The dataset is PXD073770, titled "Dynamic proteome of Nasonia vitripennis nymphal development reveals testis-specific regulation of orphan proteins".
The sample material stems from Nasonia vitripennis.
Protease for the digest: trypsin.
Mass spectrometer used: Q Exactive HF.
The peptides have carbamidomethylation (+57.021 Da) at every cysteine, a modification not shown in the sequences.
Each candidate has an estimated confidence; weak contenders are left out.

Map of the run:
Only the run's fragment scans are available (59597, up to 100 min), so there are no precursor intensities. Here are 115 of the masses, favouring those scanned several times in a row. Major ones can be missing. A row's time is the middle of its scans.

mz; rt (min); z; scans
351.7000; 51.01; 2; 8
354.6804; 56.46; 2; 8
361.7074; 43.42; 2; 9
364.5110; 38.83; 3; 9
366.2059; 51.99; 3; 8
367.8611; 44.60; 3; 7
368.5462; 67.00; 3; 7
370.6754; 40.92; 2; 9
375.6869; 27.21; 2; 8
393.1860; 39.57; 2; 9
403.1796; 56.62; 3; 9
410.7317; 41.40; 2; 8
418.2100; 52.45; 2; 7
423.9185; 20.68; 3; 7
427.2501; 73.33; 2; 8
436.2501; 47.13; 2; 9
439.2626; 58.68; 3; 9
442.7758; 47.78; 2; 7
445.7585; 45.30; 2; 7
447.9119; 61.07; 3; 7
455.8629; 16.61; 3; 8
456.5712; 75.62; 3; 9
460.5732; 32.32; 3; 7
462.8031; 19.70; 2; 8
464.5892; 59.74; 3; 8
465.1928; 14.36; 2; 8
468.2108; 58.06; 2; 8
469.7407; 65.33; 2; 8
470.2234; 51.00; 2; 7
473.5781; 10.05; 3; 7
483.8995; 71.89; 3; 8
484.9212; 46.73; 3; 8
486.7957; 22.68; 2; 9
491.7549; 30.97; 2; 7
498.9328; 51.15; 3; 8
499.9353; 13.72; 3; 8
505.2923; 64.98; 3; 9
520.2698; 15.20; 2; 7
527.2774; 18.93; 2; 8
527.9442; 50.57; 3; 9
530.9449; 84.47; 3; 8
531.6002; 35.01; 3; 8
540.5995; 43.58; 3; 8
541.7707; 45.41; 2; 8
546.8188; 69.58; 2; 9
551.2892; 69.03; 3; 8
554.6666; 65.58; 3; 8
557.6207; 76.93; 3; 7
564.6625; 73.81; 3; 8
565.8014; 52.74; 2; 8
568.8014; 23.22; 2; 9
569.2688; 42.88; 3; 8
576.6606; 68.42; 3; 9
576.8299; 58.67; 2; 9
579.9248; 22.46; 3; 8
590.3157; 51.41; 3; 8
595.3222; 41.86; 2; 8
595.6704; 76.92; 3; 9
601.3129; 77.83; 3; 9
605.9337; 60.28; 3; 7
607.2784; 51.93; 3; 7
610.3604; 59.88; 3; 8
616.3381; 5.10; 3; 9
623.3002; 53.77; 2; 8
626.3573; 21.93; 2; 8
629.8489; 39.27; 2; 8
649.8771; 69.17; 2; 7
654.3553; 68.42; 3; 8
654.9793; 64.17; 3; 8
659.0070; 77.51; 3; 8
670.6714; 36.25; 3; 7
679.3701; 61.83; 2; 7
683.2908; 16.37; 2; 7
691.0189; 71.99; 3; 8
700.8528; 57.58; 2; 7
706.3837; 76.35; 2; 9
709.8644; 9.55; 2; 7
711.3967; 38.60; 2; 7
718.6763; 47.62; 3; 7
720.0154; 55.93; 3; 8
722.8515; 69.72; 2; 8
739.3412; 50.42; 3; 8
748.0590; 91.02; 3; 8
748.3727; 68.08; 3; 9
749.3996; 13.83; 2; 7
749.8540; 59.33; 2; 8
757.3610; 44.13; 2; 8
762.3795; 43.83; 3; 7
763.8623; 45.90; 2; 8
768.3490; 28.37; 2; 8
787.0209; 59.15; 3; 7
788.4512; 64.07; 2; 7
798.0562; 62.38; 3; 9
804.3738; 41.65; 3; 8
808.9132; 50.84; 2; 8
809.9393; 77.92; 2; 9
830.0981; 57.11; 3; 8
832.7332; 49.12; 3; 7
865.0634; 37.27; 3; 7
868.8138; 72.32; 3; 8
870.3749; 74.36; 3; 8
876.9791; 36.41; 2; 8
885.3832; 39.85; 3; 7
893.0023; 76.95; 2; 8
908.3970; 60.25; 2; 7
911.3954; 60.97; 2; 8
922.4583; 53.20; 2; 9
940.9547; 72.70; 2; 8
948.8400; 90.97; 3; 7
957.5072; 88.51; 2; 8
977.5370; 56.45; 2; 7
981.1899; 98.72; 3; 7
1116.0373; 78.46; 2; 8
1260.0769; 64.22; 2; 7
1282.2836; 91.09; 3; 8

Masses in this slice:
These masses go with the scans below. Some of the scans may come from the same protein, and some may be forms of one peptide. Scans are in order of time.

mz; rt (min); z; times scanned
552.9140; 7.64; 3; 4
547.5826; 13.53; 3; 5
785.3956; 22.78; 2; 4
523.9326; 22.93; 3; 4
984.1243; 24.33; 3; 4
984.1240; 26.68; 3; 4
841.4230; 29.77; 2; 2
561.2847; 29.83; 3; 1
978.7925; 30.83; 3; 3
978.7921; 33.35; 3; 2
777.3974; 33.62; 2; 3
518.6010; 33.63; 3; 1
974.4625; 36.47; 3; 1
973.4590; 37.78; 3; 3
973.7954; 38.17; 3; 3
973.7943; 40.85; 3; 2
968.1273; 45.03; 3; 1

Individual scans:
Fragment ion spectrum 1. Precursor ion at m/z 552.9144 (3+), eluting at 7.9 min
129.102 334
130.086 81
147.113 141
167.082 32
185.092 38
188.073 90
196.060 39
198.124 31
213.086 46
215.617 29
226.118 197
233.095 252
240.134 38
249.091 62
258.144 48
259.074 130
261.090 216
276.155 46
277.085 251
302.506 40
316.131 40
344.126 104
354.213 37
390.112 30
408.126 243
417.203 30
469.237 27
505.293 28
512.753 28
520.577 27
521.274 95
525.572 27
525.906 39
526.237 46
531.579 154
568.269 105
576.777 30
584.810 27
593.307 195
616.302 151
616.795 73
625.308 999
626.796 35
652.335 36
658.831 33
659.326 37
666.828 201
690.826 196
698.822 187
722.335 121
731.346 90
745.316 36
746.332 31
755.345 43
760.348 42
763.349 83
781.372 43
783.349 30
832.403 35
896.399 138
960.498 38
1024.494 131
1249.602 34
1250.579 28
Putative peptide: M(ox)EMPQKDEM(ox)TKEK
Confidence: 0.60
Runners-up: MEM(ox)PQKDEM(ox)TKEK, 0.40
The fragments leave the site open.
Protein: Uncharacterized protein (A0A7M7IMA8)
Peaks accounted for (first sequence):
625.308  y10++
129.102  y1-H2O
233.095  internal EM-CO
277.085  b2
408.126  b3
261.090  internal EM
226.118  internal PQ
690.826  y11++
593.307  y10-CH4SO++
531.579  p-CH4SO+++
616.302  y10-H2O++
147.113  y1
896.399  y7
1024.494  y8
259.074  b2-H2O
568.269  y9-NH3++
344.126  b3-CH4SO
130.086  y1-NH3
616.795  y10-NH3++
249.091  a2
258.144  y2-H2O
213.086  b2-CH4SO
276.155  y2
781.372  y6
755.345  y12++
960.498  y8-CH4SO
354.213  internal PQK
745.316  internal PQKDEM(ox)
652.335  y5
832.403  y7-CH4SO
1249.602  y10
658.831  y11-CH4SO++
198.124  internal PQ-CO
746.332  y12-H2O++
576.777  y9++
390.112  b3-H2O
505.293  y4
512.753  y8++
469.237  internal PQKD

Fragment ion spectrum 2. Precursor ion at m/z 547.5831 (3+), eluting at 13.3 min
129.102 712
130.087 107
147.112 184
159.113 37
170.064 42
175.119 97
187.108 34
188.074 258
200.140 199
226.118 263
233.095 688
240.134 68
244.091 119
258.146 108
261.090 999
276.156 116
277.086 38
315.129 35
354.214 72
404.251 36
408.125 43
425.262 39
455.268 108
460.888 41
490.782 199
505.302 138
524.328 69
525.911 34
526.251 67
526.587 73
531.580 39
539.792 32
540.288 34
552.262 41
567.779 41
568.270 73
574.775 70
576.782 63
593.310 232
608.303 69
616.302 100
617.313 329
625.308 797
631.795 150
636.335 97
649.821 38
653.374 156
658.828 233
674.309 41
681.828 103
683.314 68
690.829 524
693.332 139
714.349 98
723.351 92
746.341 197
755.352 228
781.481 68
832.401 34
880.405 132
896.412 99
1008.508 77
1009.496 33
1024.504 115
Putative peptide: MEM(ox)PQKDEMTKEK
Confidence: 0.90
Runners-up: MEMPQKDEM(ox)TKEK, 0.05
The fragments leave the site open.
Protein: Uncharacterized protein (A0A7M7IMA8)
Peaks accounted for (first sequence):
261.090  b2
129.102  y1-H2O
233.095  a2
690.829  y11++
617.313  y10++
226.118  internal PQ
658.828  y11-CH4SO++
755.352  y12++
746.341  y12-H2O++
147.112  y1
505.302  y4
880.405  y7
276.156  y2
258.146  y2-H2O
130.087  y1-NH3
681.828  y11-H2O++
636.335  y5
723.351  y12-CH4SO++
1008.508  y8
526.587  p-CH4SO+++ isotope
354.214  internal PQK
608.303  y10-H2O++
526.251  p-CH4SO+++
408.125  b3
460.888  y11+++
277.086  internal EM(ox)
404.251  y3

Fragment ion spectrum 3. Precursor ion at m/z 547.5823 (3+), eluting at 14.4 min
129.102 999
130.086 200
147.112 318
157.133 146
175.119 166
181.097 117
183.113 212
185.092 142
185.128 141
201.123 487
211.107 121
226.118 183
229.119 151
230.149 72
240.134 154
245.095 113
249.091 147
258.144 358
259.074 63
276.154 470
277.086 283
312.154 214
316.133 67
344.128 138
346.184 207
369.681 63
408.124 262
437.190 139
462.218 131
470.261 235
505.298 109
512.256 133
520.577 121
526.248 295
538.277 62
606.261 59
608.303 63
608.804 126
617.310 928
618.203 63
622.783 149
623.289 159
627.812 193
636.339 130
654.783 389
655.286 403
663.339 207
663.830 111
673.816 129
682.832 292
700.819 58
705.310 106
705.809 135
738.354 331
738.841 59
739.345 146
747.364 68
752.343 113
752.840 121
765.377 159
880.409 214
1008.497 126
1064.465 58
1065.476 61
Same precursor as scan 2. A modification may sit on another residue here, which would move the fragments between the two sites. The peaks in common include that scan's b3, y1, y2, y4, y5, y7, y8 and y10++.
Putative peptide: M(ox)EMPQKDEMTKEK
Confidence: 0.99
Runners-up: none in contention
Protein: Uncharacterized protein (A0A7M7IMA8)
Peaks accounted for:
129.102  y1-H2O
617.310  y10++
276.154  y2
258.144  y2-H2O
738.354  y12-H2O++
147.112  y1
526.248  p-CH4SO+++
682.832  y11++
277.086  b2
408.124  b3
880.409  y7
130.086  y1-NH3
765.377  y6
249.091  a2
344.128  b3-CH4SO
636.339  y5
673.816  y11-H2O++
608.804  y10-NH3++
1008.497  y8
505.298  y4
747.364  y12++
259.074  b2-H2O
608.303  y10-H2O++
738.841  y12-NH3++

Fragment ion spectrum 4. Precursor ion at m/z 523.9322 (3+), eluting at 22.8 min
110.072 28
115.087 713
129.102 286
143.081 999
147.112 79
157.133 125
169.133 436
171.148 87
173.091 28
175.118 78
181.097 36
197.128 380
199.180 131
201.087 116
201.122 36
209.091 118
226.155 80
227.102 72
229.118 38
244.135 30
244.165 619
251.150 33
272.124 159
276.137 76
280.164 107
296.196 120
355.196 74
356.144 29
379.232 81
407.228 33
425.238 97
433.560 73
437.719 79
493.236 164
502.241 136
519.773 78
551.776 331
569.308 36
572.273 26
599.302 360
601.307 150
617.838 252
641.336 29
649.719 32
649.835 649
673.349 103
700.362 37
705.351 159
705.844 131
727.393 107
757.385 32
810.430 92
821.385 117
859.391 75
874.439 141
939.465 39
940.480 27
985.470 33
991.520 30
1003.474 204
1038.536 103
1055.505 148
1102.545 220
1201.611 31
Putative peptide: AAEPVVEM(ox)KPEEPK
Confidence: 0.99
Runners-up: none in contention
Protein: Uncharacterized protein (A0A7M7IMA8)
Peaks accounted for:
143.081  b2
115.087  a2
649.835  y11++
244.165  y2
169.133  internal PV-CO
197.128  internal PV
599.302  y5
551.776  y9++
129.102  y1-H2O
617.838  y11-CH4SO++
1102.545  y9
1003.474  y8
493.236  y8-H2O++
705.351  y12-H2O++
272.124  b3
601.307  y10++
874.439  y7
705.844  y12-NH3++
296.196  internal PVV
209.091  internal EP-H2O
201.087  internal AE
727.393  y6
425.238  internal EPVV
810.430  y7-CH4SO
226.155  y2-H2O
437.719  y7++
147.112  y1
519.773  y9-CH4SO++
276.137  internal M(ox)K
355.196  y3-H2O
433.560  y11+++
227.102  internal EP
229.118  internal VE
201.122  internal VE-CO
569.308  y10-CH4SO++
985.470  y8-H2O
1201.611  y10
356.144  internal PEE
173.091  internal AE-CO
572.273  internal PVVEM(ox)

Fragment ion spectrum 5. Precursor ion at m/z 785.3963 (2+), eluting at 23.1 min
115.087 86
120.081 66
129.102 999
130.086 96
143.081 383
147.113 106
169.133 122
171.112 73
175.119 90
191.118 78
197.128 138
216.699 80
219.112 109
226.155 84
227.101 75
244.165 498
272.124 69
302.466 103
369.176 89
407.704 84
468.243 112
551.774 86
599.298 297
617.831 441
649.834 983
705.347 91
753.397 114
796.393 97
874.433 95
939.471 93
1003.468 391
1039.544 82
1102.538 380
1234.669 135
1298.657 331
Same neutral mass as scan 4, at another charge and at about the same time. Recurring here: that scan's y1, y2, y5, y7, y8, y9, y9++ and y11++.
Putative peptide: AAEPVVEM(ox)KPEEPK
Confidence: 0.99
Runners-up: none in contention
Protein: Uncharacterized protein (A0A7M7IMA8)
Peaks accounted for:
129.102  y1-H2O
649.834  y11++
244.165  y2
617.831  y11-CH4SO++
1003.468  y8
143.081  b2
1102.538  y9
1298.657  y11
599.298  y5
197.128  internal PV
1234.669  y11-CH4SO
169.133  internal PV-CO
753.397  p-CH4SO++
468.243  b5
147.113  y1
130.086  y1-NH3
874.433  y7
939.471  y8-CH4SO
705.347  y12-H2O++
369.176  b4
551.774  y9++
115.087  a2
226.155  y2-H2O
227.101  internal EP
272.124  b3

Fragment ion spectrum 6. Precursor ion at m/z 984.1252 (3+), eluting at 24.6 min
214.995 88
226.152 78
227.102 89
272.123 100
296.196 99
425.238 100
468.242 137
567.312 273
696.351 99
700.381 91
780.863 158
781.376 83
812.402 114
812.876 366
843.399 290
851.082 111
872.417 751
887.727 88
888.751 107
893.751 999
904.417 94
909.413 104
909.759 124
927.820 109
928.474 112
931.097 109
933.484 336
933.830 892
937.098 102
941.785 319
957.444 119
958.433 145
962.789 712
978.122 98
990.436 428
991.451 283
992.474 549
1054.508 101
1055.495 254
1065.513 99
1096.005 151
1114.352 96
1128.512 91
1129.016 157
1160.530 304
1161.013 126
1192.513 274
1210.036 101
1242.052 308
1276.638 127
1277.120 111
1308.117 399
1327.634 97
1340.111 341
Putative peptide: AAEPVVEM(ox)KPEEPKMEM(diox)PQKDEMTK
Confidence: 0.15
Runners-up: AAEPVVEM(ox)KPEEPKMEMPQKDEM(diox)TK, 0.10; AAEPVVEM(ox)KPEEPKM(diox)EMPQKDEMTK, 0.10
The fragments leave the site open.
Protein: Uncharacterized protein (A0A7M7IMA8), if the peptide is right
Peaks accounted for (first sequence):
893.751  y22+++
962.789  p-CH4SO+++
990.436  y16++
1308.117  y22-CH4SO++
812.876  y13++
1340.111  y22++
1242.052  y20++
1160.530  y19-CH4SO++
843.399  b8
1192.513  y19++
567.312  b6
468.242  b5
425.238  internal EPVV
272.123  b3
296.196  internal PVV
696.351  b7
978.122  p-H2O+++

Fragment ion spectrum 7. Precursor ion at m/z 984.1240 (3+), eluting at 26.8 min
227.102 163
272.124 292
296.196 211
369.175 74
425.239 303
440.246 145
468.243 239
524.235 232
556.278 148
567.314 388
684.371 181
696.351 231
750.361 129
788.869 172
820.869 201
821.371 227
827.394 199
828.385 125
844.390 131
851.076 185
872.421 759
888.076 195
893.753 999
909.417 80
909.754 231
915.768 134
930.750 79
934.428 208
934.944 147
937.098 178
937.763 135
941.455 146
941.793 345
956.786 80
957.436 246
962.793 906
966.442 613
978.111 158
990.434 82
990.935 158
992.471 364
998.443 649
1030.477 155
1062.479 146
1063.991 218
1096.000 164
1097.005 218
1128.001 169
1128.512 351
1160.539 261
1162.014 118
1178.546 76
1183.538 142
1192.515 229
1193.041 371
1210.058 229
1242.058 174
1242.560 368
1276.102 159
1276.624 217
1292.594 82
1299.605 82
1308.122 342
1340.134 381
Putative peptide: AAEPVVEMKPEEPKM(diox)EMPQKDEM(ox)TK
Confidence: 0.20
Runners-up: AAEPVVEMKPEEPKMEM(diox)PQKDEM(ox)TK, 0.20
The fragments leave the site open.
Protein: Uncharacterized protein (A0A7M7IMA8), if the peptide is right
Peaks accounted for (first sequence):
893.753  y22+++
962.793  p-CH4SO+++
998.443  y16++
966.442  y16-CH4SO++
567.314  b6
1340.134  y22++
1242.560  y20++ isotope
992.471  y8
1128.512  y18++ isotope
1308.122  y22-CH4SO++
425.239  internal EPVV
272.124  b3
468.243  b5
524.235  y4
696.351  b7
1210.058  y20-CH4SO++
1192.515  y19++
821.371  y13++ isotope
296.196  internal PVV
820.869  y13++
827.394  b8
684.371  internal PVVEMK
1242.058  y20++
788.869  y13-CH4SO++
1128.001  y18++
1096.000  y18-CH4SO++
978.111  p-H2O+++
1030.477  y17-CH4SO++
556.278  internal PVVEM
1062.479  y17++
440.246  a5
1183.538  y19-H2O++
1292.594  b12-H2O
369.175  b4

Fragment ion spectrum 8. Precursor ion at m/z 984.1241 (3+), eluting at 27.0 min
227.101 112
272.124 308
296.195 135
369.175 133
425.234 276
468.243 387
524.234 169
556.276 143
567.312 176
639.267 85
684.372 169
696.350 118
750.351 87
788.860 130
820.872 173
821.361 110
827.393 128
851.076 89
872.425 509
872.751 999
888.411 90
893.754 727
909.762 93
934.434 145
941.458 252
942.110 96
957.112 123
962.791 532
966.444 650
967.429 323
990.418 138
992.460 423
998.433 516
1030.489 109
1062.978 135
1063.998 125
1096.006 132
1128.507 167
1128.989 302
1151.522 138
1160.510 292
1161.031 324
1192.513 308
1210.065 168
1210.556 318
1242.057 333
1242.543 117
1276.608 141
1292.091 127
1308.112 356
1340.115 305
Putative peptide: AAEPVVEMKPEEPKM(diox)EMPQKDEM(ox)TK
Confidence: 0.20
Runners-up: AAEPVVEMKPEEPKMEM(diox)PQKDEM(ox)TK, 0.20
The fragments leave the site open.
Protein: Uncharacterized protein (A0A7M7IMA8), if the peptide is right
Peaks accounted for (first sequence):
962.791  p-CH4SO+++
998.433  y16++
992.460  y8
468.243  b5
1308.112  y22-CH4SO++
1242.057  y20++
1210.556  y20-CH4SO++ isotope
1192.513  y19++
272.124  b3
1340.115  y22++
425.234  internal EPVV
567.312  b6
820.872  y13++
524.234  y4
684.372  internal PVVEMK
1210.065  y20-CH4SO++
556.276  internal PVVEM
296.195  internal PVV
369.175  b4
827.393  b8
696.350  b7
639.267  y5

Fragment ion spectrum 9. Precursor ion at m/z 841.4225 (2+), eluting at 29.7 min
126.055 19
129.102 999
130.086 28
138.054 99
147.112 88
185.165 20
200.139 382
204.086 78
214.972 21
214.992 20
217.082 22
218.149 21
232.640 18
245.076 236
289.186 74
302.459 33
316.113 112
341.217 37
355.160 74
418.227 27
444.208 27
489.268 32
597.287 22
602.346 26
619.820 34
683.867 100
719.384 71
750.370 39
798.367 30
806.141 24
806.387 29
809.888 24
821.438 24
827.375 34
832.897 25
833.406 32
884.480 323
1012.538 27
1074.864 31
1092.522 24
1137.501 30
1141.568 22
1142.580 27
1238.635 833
Putative peptide: DEAKPEQPANIAEAAK
Confidence: 0.99
Runners-up: none in contention
Protein: Uncharacterized protein (A0A7M7IMA8)
Peaks accounted for:
129.102  y1-H2O
1238.635  y12
200.139  y2-H2O
884.480  y9
245.076  b2
316.113  b3
683.867  y13++
147.112  y1
289.186  y3
355.160  internal PEQ
719.384  y14++
619.820  y12++
489.268  y5
130.086  y1-NH3
418.227  y4
444.208  b4
1012.538  y10
602.346  y6
217.082  a2
597.287  b11++
218.149  y2

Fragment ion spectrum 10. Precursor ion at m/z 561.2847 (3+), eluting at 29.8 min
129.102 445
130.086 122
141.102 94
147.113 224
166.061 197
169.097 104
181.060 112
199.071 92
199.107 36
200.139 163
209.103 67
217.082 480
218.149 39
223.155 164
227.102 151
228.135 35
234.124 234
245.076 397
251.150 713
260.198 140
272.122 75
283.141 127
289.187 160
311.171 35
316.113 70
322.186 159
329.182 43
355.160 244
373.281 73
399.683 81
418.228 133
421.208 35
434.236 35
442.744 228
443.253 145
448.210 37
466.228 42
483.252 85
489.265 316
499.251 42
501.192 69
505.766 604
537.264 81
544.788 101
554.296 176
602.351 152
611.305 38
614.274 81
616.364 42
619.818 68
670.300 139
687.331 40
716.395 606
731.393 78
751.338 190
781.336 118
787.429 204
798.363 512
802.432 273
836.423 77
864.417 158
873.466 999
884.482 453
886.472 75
The same neutral mass as scan 9, in a different charge state and at about the same time. Recurring here: scan 9's y1, y2, y3, y4, y5, y6, y9 and y12++.
Putative peptide: DEAKPEQPANIAEAAK
Confidence: 0.99
Runners-up: none in contention
Protein: Uncharacterized protein (A0A7M7IMA8)
Peaks accounted for:
716.395  y7
798.363  b7
217.082  a2
884.482  y9
129.102  y1-H2O
245.076  b2
489.265  y5
355.160  internal PEQ
442.744  y9++
147.113  y1
787.429  y8
200.139  y2-H2O
289.187  y3
602.351  y6
227.102  internal PE
670.300  b6
418.228  y4
283.141  internal PAN
130.086  y1-NH3
781.336  b7-NH3
169.097  internal PA
141.102  internal PA-CO
483.252  internal KPEQ
399.683  b7++
272.122  internal AEA
316.113  b3
619.818  y12++
329.182  internal EAK
218.149  y2
611.305  y12-NH3++
448.210  b8++
199.107  internal PE-CO
311.171  internal EAK-H2O
434.236  y9-NH3++
228.135  internal NI

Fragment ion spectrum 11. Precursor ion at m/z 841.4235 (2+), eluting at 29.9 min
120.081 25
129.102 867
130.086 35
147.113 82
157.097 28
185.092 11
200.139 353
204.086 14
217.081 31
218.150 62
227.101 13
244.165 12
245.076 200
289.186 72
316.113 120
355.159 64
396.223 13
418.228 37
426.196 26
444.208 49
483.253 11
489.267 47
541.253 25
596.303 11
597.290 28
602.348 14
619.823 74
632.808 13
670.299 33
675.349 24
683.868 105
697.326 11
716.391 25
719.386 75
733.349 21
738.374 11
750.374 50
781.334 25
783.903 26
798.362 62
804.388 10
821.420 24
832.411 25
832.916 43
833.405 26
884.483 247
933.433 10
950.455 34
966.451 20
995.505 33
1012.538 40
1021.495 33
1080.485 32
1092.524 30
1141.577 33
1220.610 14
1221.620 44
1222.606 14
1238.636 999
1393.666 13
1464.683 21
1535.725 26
The same neutral mass as scan 10, in a different charge state and at about the same time. Recurring here: scan 10's y2, y3, y4, y5, y6, y7, y9 and y12++.
Putative peptide: DEAKPEQPANIAEAAK
Confidence: 0.99
Runners-up: none in contention
Protein: Uncharacterized protein (A0A7M7IMA8)
Peaks accounted for:
1238.636  y12
129.102  y1-H2O
200.139  y2-H2O
884.483  y9
245.076  b2
316.113  b3
683.868  y13++
147.113  y1
719.386  y14++
619.823  y12++
289.186  y3
355.159  internal PEQ
798.362  b7
218.150  y2
444.208  b4
489.267  y5
1221.620  y12-NH3
832.916  p-NH3++
1012.538  y10
418.228  y4
130.086  y1-NH3
995.505  y10-NH3
1141.577  y11
670.299  b6
1080.485  b10
217.081  a2
597.290  b11++
1535.725  b15
426.196  b4-H2O
783.903  y15++
541.253  b5
832.411  p-H2O++
716.391  y7
781.334  b7-NH3
675.349  y13-NH3++
1464.683  b14
966.451  b9
1220.610  y12-H2O
602.348  y6
632.808  b12++
396.223  internal PANI
1393.666  b13
227.101  internal PE
697.326  b13++
596.303  internal PANIAE
483.253  internal KPEQ

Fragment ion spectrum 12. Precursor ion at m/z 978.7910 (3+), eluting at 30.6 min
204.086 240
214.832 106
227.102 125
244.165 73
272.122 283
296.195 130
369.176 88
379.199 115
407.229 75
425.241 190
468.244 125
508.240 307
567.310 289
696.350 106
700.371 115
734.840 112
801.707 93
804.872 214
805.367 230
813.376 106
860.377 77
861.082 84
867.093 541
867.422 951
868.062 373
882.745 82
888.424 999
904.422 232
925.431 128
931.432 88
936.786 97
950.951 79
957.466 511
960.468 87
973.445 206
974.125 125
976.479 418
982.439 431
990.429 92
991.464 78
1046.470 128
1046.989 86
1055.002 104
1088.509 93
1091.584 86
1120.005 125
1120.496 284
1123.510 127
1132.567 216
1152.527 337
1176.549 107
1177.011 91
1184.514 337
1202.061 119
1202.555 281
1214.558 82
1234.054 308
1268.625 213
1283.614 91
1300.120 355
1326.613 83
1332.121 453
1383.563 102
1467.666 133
Compared with scan 5, the neutral mass is about 1364.57 Da heavier. Shared peaks include that scan's b3, b4 and b5. Moved by the same mass, divided by the ion's charge: that scan's y9++ to 1234.054 (y20++ here), y11++ to 1332.121 (y22++ here).
Putative peptide: AAEPVVEM(ox)KPEEPKMEM(ox)PQKDEMTK
Confidence: 0.85
Runners-up: AAEPVVEM(ox)KPEEPKM(ox)EMPQKDEMTK, 0.05
The fragments leave the site open.
Protein: Uncharacterized protein (A0A7M7IMA8)
Peaks accounted for (first sequence):
1332.121  y22++
982.439  y16++
976.479  y8
1300.120  y22-CH4SO++
1152.527  y19-CH4SO++
1184.514  y19++
1234.054  y20++
508.240  y4
567.310  b6
272.122  b3
1202.555  y20-CH4SO++ isotope
805.367  y13++ isotope
804.872  y13++
973.445  y16-H2O++
425.241  internal EPVV
1467.666  p++
296.195  internal PVV
1046.470  y17++
1123.510  y9
1120.005  y18++
468.244  b5
1202.061  y20-CH4SO++
379.199  y3
696.350  b7
369.176  b4
931.432  y23+++
1326.613  b12
860.377  y14-H2O++

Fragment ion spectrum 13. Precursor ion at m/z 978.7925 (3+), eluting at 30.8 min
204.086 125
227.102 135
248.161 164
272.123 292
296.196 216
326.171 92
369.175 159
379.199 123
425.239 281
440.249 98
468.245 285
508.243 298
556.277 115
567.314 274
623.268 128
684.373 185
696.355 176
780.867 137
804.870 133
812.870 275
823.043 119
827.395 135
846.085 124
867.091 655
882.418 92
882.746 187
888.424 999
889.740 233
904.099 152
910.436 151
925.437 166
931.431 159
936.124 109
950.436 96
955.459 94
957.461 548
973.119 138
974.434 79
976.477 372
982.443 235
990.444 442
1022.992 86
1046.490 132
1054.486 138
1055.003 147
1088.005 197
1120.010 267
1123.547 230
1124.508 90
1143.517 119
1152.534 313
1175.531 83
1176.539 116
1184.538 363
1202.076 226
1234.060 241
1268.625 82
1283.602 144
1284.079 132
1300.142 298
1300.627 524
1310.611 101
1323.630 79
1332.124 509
Same precursor as scan 12 and at about the same time. A modification may sit on another residue here, which would move the fragments between the two sites. Shared peaks include scan 12's y3, y4, y8, y18++, y19++, y20++, y22++ and y23+++.
Putative peptide: AAEPVVEMKPEEPKM(ox)EM(ox)PQKDEMTK
Confidence: 0.98
Runners-up: none in contention
Protein: Uncharacterized protein (A0A7M7IMA8)
Peaks accounted for:
888.424  y22+++
957.461  p-CH4SO+++
1332.124  y22++
990.444  y16++
976.477  y8
1184.538  y19++
1152.534  y19-CH4SO++
508.243  y4
272.123  b3
468.245  b5
425.239  internal EPVV
812.870  y13++
567.314  b6
1120.010  y18++
1234.060  y20++
296.196  internal PVV
1088.005  y18-CH4SO++
684.373  internal PVVEMK
696.355  b7
248.161  y2
931.431  y23+++
369.175  b4
1283.602  y21++
973.119  p-NH3+++
1054.486  y17++
780.867  y13-CH4SO++
827.395  b8
623.268  y5
379.199  y3
556.277  internal PVVEM
1310.611  b12
440.249  a5
326.171  internal EPV
1175.531  y19-H2O++

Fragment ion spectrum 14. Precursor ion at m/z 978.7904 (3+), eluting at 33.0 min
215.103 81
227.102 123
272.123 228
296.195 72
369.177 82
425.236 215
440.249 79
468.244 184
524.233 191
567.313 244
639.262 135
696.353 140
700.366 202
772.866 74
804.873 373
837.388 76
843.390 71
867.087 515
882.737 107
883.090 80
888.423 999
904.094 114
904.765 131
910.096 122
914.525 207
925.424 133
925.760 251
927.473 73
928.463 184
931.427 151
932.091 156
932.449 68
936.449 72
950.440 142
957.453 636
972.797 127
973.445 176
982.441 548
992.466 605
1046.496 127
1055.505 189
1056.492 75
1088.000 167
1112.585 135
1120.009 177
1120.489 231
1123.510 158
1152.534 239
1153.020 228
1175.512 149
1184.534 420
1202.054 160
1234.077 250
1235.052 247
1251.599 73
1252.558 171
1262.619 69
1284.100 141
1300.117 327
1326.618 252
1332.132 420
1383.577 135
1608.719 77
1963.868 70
Same precursor as scan 12, but 2 min later. A modification may sit on another residue here, which would move the fragments between the two sites. Recurring here: scan 12's y9, y13++, y16++, y18++, y19++, y20++, y22++ and y23+++.
Putative peptide: AAEPVVEM(ox)KPEEPKMEMPQKDEM(ox)TK
Confidence: 0.99
Runners-up: none in contention
Protein: Uncharacterized protein (A0A7M7IMA8)
Peaks accounted for:
888.423  y22+++
957.453  p-CH4SO+++
992.466  y8
982.441  y16++
1332.132  y22++
1184.534  y19++
804.873  y13++
1300.117  y22-CH4SO++
1326.618  b12
1234.077  y20++
567.313  b6
1152.534  y19-CH4SO++
272.123  b3
425.236  internal EPVV
700.366  internal PVVEM(ox)K
524.233  y4
468.244  b5
1120.009  y18++
973.445  y16-H2O++
1252.558  y10
1202.054  y20-CH4SO++
1123.510  y9
931.427  y23+++
1175.512  y19-H2O++
950.440  y16-CH4SO++
696.353  b7
1383.577  y11
639.262  y5
972.797  p-H2O+++
1046.496  y17++
227.102  internal EP
369.177  b4
440.249  a5
1608.719  y13
296.195  internal PVV
843.390  b8
1963.868  y16
1262.619  b12-CH4SO

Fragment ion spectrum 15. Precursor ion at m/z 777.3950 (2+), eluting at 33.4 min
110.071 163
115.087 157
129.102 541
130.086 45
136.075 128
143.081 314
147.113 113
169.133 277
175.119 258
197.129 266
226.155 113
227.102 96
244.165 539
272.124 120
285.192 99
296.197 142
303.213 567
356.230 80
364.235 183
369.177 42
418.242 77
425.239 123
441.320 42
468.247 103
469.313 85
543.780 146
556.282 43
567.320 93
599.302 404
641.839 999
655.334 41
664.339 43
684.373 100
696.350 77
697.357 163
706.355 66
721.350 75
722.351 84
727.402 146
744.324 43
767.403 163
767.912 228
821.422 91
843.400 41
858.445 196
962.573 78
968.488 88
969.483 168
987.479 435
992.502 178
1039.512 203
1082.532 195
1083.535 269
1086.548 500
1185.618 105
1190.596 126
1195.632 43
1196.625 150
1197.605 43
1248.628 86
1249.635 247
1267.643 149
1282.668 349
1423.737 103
Compared with scan 4, the neutral mass is about 16.00 Da lighter. Recurring here: that scan's b2, b3, y1, y2, y5 and y6. Shifted by that mass, divided by the ion's charge: scan 4's y7 to 858.445, y8 to 987.479, y9 to 1086.548, y9++ to 543.780, y10 to 1185.618.
Putative peptide: AAEPVVEMKPEEPK
Confidence: 0.99
Runners-up: none in contention
Protein: Uncharacterized protein (A0A7M7IMA8)
Peaks accounted for:
641.839  y11++
129.102  y1-H2O
244.165  y2
1086.548  y9
987.479  y8
599.302  y5
1282.668  y11
143.081  b2
169.133  internal PV-CO
197.129  internal PV
858.445  y7
697.357  y12-H2O++
115.087  a2
543.780  y9++
727.402  y6
296.197  internal PVV
425.239  internal EPVV
272.124  b3
147.113  y1
226.155  y2-H2O
1185.618  y10
468.247  b5
684.373  internal PVVEMK
227.102  internal EP
567.320  b6
696.350  b7
706.355  y12++
130.086  y1-NH3
556.282  internal PVVEM
369.177  b4

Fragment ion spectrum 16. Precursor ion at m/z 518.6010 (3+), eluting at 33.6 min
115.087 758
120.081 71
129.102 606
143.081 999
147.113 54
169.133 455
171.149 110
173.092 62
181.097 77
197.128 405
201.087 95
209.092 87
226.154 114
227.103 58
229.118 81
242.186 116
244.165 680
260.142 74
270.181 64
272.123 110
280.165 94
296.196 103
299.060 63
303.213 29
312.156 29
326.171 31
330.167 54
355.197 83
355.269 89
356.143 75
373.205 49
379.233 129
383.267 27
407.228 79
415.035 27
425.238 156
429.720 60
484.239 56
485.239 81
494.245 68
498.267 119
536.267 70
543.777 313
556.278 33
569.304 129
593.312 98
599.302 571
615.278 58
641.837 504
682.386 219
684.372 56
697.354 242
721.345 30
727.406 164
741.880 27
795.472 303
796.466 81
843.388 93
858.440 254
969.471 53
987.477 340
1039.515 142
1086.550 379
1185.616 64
Same neutral mass as scan 15, at another charge and at about the same time. The peaks in common include that scan's y5, y6, y7, y8, y9, y9++, y10 and y11++.
Putative peptide: AAEPVVEMKPEEPK
Confidence: 0.99
Runners-up: none in contention
Protein: Uncharacterized protein (A0A7M7IMA8)
Peaks accounted for:
143.081  b2
115.087  a2
244.165  y2
129.102  y1-H2O
599.302  y5
641.837  y11++
169.133  internal PV-CO
197.128  internal PV
1086.550  y9
987.477  y8
543.777  y9++
858.440  y7
697.354  y12-H2O++
727.406  y6
425.238  internal EPVV
226.154  y2-H2O
272.123  b3
296.196  internal PVV
593.312  y10++
201.087  internal AE
209.092  internal EP-H2O
355.197  y3-H2O
485.239  y8-H2O++
229.118  internal VE
356.143  internal PEE
260.142  internal MK
494.245  y8++
1185.616  y10
173.092  internal AE-CO
429.720  y7++
227.103  internal EP
484.239  y4-H2O
684.372  internal PVVEMK
147.113  y1
969.471  y8-H2O
373.205  y3
556.278  internal PVVEM
326.171  internal EPV
741.880  y13++
Probable second peptide in the scan: IKIIAPPER (2+, m/z 518.83): b2 242.186, b3 355.269, y4 498.267, y5 569.304, y6 682.386, y7 795.472

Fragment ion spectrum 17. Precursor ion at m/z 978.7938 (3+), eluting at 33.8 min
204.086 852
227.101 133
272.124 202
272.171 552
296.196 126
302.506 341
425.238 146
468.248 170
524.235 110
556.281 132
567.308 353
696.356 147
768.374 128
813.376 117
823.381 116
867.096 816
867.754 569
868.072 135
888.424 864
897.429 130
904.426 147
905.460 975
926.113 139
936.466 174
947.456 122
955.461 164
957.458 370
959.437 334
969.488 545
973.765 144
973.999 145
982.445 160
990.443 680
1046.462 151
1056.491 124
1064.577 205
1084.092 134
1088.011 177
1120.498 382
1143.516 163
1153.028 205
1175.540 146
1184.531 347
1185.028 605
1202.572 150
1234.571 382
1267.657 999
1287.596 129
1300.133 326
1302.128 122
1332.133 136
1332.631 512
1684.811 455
Putative peptide: AAEPVVEMKPEEPKMEM(ox)PQKDEM(ox)TK
Confidence: 0.50
Runners-up: AAEPVVEMKPEEPKM(ox)EMPQKDEM(ox)TK, 0.25; AAEPVVEMKPEEPKM(ox)EM(ox)PQKDEMTK, 0.10
The fragments leave the site open.
Protein: Uncharacterized protein (A0A7M7IMA8), if the peptide is right
Peaks accounted for (first sequence):
888.424  y22+++
990.443  y16++
1185.028  y19++ isotope
957.458  p-CH4SO+++
567.308  b6
1184.531  y19++
1300.133  y22-CH4SO++
272.124  b3
468.248  b5
696.356  b7
1175.540  y19-H2O++
1332.133  y22++
524.235  y4

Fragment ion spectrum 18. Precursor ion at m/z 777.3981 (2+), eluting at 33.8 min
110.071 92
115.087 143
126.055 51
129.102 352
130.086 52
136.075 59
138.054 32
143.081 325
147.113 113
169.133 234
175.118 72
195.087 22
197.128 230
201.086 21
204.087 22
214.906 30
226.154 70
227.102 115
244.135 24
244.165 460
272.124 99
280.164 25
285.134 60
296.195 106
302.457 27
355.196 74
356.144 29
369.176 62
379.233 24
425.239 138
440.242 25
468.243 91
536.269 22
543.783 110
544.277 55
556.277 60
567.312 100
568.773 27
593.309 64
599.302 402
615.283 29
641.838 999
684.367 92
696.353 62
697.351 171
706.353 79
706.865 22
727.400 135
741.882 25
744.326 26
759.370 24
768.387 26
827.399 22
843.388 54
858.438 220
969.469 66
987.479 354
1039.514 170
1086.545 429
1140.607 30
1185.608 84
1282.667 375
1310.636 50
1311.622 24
Same neutral mass as scan 16, at another charge and at about the same time. The peaks in common include scan 16's y7, y8, y9, y9++, y10, y10++, y11++ and y13++.
Putative peptide: AAEPVVEMKPEEPK
Confidence: 0.99
Runners-up: none in contention
Protein: Uncharacterized protein (A0A7M7IMA8)
Peaks accounted for:
641.838  y11++
244.165  y2
1086.545  y9
599.302  y5
1282.667  y11
987.479  y8
129.102  y1-H2O
143.081  b2
169.133  internal PV-CO
197.128  internal PV
858.438  y7
697.351  y12-H2O++
115.087  a2
425.239  internal EPVV
727.400  y6
227.102  internal EP
147.113  y1
543.783  y9++
296.195  internal PVV
567.312  b6
272.124  b3
468.243  b5
1185.608  y10
706.353  y12++
355.196  y3-H2O
226.154  y2-H2O
969.469  y8-H2O
593.309  y10++
369.176  b4
696.353  b7
556.277  internal PVVEM
130.086  y1-NH3
1310.636  b12
356.144  internal PEE
768.387  p-H2O++
741.882  y13++
827.399  b8
201.086  internal AE

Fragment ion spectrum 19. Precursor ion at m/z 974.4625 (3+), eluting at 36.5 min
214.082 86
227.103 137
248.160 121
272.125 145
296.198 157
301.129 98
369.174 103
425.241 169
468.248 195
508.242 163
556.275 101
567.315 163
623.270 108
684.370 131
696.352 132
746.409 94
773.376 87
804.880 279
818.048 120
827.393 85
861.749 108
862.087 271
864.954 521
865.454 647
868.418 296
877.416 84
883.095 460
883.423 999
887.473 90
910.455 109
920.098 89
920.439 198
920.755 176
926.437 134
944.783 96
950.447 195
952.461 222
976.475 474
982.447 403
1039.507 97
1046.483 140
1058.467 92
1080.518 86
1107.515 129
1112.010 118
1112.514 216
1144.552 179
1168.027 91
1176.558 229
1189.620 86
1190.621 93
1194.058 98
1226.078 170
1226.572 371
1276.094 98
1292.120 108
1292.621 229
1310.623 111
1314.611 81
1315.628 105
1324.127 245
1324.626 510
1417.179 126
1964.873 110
Putative peptide: AAEPVVEMKPEEPKM(ox)EMPQKDEMTK as its M+3 isotope
Confidence: 0.95
Runners-up: none in contention
Protein: Uncharacterized protein (A0A7M7IMA8)
Peaks accounted for:
1324.626  y22++ isotope
976.475  y8
982.447  y16++
1226.572  y20++ isotope
804.880  y13++
1324.127  y22++
1292.621  b12-H2O
1112.514  y18++ isotope
950.447  y16-CH4SO++
468.248  b5
1226.078  y20++
425.241  internal EPVV
508.242  y4
567.315  b6
296.198  internal PVV
272.125  b3
1046.483  y17++
696.352  b7
684.370  internal PVVEMK
1107.515  y9
248.160  y2
1112.010  y18++
1310.623  b12
623.270  y5
1292.120  y22-CH4SO++
1315.628  y22-NH3++
369.174  b4
556.275  internal PVVEM
1194.058  y20-CH4SO++
1168.027  y19-NH3++
827.393  b8

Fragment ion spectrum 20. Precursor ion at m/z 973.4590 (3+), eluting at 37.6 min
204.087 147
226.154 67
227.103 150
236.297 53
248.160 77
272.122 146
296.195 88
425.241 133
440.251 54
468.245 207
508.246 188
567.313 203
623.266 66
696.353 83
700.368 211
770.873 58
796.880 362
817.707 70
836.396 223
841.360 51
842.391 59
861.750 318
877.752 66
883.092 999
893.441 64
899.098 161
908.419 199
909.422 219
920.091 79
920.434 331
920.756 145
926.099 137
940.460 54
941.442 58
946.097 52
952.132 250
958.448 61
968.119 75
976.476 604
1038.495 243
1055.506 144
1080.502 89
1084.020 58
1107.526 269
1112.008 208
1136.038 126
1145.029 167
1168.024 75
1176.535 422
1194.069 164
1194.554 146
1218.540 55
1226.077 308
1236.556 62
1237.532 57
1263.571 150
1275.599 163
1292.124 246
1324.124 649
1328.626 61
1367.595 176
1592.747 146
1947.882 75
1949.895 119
Against scan 14, this peptide measures about 15.99 Da lighter. The peaks in common include that scan's b3, b5, b6 and b7. Shifted by that mass: that scan's y4 to 508.246, y5 to 623.266, y8 to 976.476, y9 to 1107.526, y10 to 1236.556.
Putative peptide: AAEPVVEM(ox)KPEEPKMEMPQKDEMTK
Confidence: 0.99
Runners-up: none in contention
Protein: Uncharacterized protein (A0A7M7IMA8)
Peaks accounted for:
883.092  y22+++
1324.124  y22++
976.476  y8
1176.535  y19++
796.880  y13++
1226.077  y20++
1107.526  y9
952.132  p-CH4SO+++
1292.124  y22-CH4SO++
1038.495  y17++
700.368  internal PVVEM(ox)K
1112.008  y18++
468.245  b5
567.313  b6
508.246  y4
1367.595  y11
1194.069  y20-CH4SO++
1275.599  y21++
227.103  internal EP
272.122  b3
1592.747  y13
926.099  y23+++
425.241  internal EPVV
296.195  internal PVV
696.353  b7
248.160  y2
1947.882  y16
1168.024  y19-NH3++
226.154  internal KP
623.266  y5
1236.556  y10
1218.540  y10-H2O
440.251  a5

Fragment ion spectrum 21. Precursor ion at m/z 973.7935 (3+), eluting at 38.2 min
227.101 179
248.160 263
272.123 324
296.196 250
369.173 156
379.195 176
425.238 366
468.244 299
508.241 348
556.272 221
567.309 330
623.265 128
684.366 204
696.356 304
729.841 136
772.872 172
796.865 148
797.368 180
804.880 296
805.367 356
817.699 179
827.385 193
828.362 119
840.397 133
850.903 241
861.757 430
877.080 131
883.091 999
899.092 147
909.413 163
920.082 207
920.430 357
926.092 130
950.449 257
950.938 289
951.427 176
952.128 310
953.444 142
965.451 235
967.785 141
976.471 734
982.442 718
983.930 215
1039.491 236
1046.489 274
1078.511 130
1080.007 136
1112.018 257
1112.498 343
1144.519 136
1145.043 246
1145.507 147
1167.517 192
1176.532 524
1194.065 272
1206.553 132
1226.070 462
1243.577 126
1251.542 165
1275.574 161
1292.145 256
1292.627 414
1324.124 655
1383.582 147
Putative peptide: AAEPVVEMKPEEPKMEM(ox)PQKDEMTK as its M+1 isotope
Confidence: 0.65
Runners-up: AAEPVVEMKPEEPKM(ox)EMPQKDEMTK as its M+1 isotope, 0.30
The fragments leave the site open.
Protein: Uncharacterized protein (A0A7M7IMA8)
Peaks accounted for (first sequence):
883.091  y22+++
976.471  y8
982.442  y16++
1324.124  y22++
1176.532  y19++
1226.070  y20++
1292.627  b12-H2O
425.238  internal EPVV
508.241  y4
567.309  b6
272.123  b3
952.128  p-CH4SO+++
696.356  b7
468.244  b5
804.880  y13++
1046.489  y17++
1194.065  y20-CH4SO++
248.160  y2
1112.018  y18++
296.196  internal PVV
827.385  b8
1167.517  y19-H2O++
227.101  internal EP
379.195  y3
772.872  y13-CH4SO++
369.173  b4
1383.582  y11
967.785  p-NH3+++
1080.007  y18-CH4SO++
623.265  y5

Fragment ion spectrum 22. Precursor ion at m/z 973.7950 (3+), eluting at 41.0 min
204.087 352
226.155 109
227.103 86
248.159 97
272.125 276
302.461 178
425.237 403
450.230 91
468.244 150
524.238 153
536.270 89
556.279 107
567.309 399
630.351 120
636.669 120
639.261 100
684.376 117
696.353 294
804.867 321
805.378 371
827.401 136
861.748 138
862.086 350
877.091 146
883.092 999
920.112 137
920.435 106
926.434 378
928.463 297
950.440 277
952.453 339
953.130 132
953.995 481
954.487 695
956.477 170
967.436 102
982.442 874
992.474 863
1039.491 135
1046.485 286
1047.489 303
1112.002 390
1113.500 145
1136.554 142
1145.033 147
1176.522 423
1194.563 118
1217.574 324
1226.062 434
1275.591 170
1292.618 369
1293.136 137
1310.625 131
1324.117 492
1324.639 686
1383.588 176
Putative peptide: AAEPVVEMKPEEPKMEMPQKDEM(ox)TK as its M+1 isotope
Confidence: 0.99
Runners-up: none in contention
Protein: Uncharacterized protein (A0A7M7IMA8)
Peaks accounted for:
982.442  y16++
992.474  y8
1324.117  y22++
1226.062  y20++
1176.522  y19++
425.237  internal EPVV
567.309  b6
1112.002  y18++
1292.618  b12-H2O
804.867  y13++
928.463  y8-CH4SO
696.353  b7
1046.485  y17++
950.440  y16-CH4SO++
272.125  b3
1383.588  y11
1275.591  y21++
524.238  y4
468.244  b5
827.401  b8
1310.625  b12
684.376  internal PVVEMK
226.155  internal KP
556.279  internal PVVEM
967.436  p-H2O+++
639.261  y5
248.159  y2
450.230  b5-H2O
227.103  internal EP

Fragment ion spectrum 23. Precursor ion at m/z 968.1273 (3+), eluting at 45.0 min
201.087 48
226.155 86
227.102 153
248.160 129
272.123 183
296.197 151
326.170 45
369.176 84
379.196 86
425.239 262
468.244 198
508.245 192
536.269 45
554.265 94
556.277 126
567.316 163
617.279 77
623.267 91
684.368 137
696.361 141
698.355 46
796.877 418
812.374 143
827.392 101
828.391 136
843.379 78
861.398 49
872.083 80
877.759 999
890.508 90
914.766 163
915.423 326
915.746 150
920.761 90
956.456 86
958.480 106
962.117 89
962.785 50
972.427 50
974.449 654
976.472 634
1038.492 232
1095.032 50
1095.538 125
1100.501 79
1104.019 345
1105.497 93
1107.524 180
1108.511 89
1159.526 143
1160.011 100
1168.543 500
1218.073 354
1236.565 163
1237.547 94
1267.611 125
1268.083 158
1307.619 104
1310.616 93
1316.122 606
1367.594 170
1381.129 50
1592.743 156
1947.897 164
Compared with scan 20, this peptide measures about 16.00 Da lighter. Shared peaks include that scan's y8, y9, y10, y11, y13, y13++, y16 and y17++. Shifted by that mass, divided by the ion's charge: scan 20's y18++ to 1104.019, y19++ to 1168.543, y20++ to 1218.073, y21++ to 1267.611, y22++ to 1316.122.
Putative peptide: AAEPVVEMKPEEPKMEMPQKDEMTK
Confidence: 0.99
Runners-up: none in contention
Protein: Uncharacterized protein (A0A7M7IMA8)
Peaks accounted for:
877.759  y22+++
974.449  y16++
976.472  y8
1316.122  y22++
1168.543  y19++
796.877  y13++
1218.073  y20++
1104.019  y18++
425.239  internal EPVV
1038.492  y17++
468.244  b5
508.245  y4
272.123  b3
1107.524  y9
1367.594  y11
1947.897  y16
567.316  b6
1236.565  y10
1592.743  y13
227.102  internal EP
296.197  internal PVV
1159.526  y19-H2O++
696.361  b7
248.160  y2
556.277  internal PVVEM
1267.611  y21++
958.480  y8-H2O
1307.619  y22-NH3++
827.392  b8
1160.011  y19-NH3++
554.265  y9++
1310.616  b12
623.267  y5
962.117  p-H2O+++
226.155  internal KP
379.196  y3
369.176  b4
617.279  internal PKMEM
861.398  y14++
201.087  internal AE
326.170  internal EPV

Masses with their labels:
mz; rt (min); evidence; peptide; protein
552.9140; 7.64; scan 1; M(ox)EMPQKDEM(ox)TKEK (site uncertain); Uncharacterized protein (A0A7M7IMA8)
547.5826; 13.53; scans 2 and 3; M(ox)EMPQKDEMTKEK; Uncharacterized protein (A0A7M7IMA8)
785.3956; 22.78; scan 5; AAEPVVEM(ox)KPEEPK; Uncharacterized protein (A0A7M7IMA8)
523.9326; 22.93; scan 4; AAEPVVEM(ox)KPEEPK; Uncharacterized protein (A0A7M7IMA8)
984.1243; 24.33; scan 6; AAEPVVEM(ox)KPEEPKMEM(diox)PQKDEMTK (only a guess); Uncharacterized protein (A0A7M7IMA8), if the peptide is right
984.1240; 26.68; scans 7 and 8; AAEPVVEMKPEEPKM(diox)EMPQKDEM(ox)TK (only a guess); Uncharacterized protein (A0A7M7IMA8), if the peptide is right
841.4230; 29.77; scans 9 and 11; DEAKPEQPANIAEAAK; Uncharacterized protein (A0A7M7IMA8)
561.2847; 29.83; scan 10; DEAKPEQPANIAEAAK; Uncharacterized protein (A0A7M7IMA8)
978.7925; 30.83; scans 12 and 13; AAEPVVEMKPEEPKM(ox)EM(ox)PQKDEMTK; Uncharacterized protein (A0A7M7IMA8)
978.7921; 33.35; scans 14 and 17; AAEPVVEM(ox)KPEEPKMEMPQKDEM(ox)TK; Uncharacterized protein (A0A7M7IMA8)
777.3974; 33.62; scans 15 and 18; AAEPVVEMKPEEPK; Uncharacterized protein (A0A7M7IMA8)
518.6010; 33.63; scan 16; AAEPVVEMKPEEPK; Uncharacterized protein (A0A7M7IMA8)
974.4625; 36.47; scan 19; AAEPVVEMKPEEPKM(ox)EMPQKDEMTK as its M+3 isotope; Uncharacterized protein (A0A7M7IMA8)
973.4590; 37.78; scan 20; AAEPVVEM(ox)KPEEPKMEMPQKDEMTK; Uncharacterized protein (A0A7M7IMA8)
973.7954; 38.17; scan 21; AAEPVVEMKPEEPKMEM(ox)PQKDEMTK as its M+1 isotope (site uncertain); Uncharacterized protein (A0A7M7IMA8)
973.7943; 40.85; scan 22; AAEPVVEMKPEEPKMEMPQKDEM(ox)TK as its M+1 isotope; Uncharacterized protein (A0A7M7IMA8)
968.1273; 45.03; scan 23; AAEPVVEMKPEEPKMEMPQKDEMTK; Uncharacterized protein (A0A7M7IMA8)

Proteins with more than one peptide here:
- Scans 1, 2, 3, 4, 5, 9, 10, 11, 12, 13, 14, 15, 16, 18, 19, 20, 21, 22 and 23: 4 peptides of Uncharacterized protein (A0A7M7IMA8). These scans cover residues 411-453 of its 524 residues. Scans 6, 7, 8 and 17 may belong here too.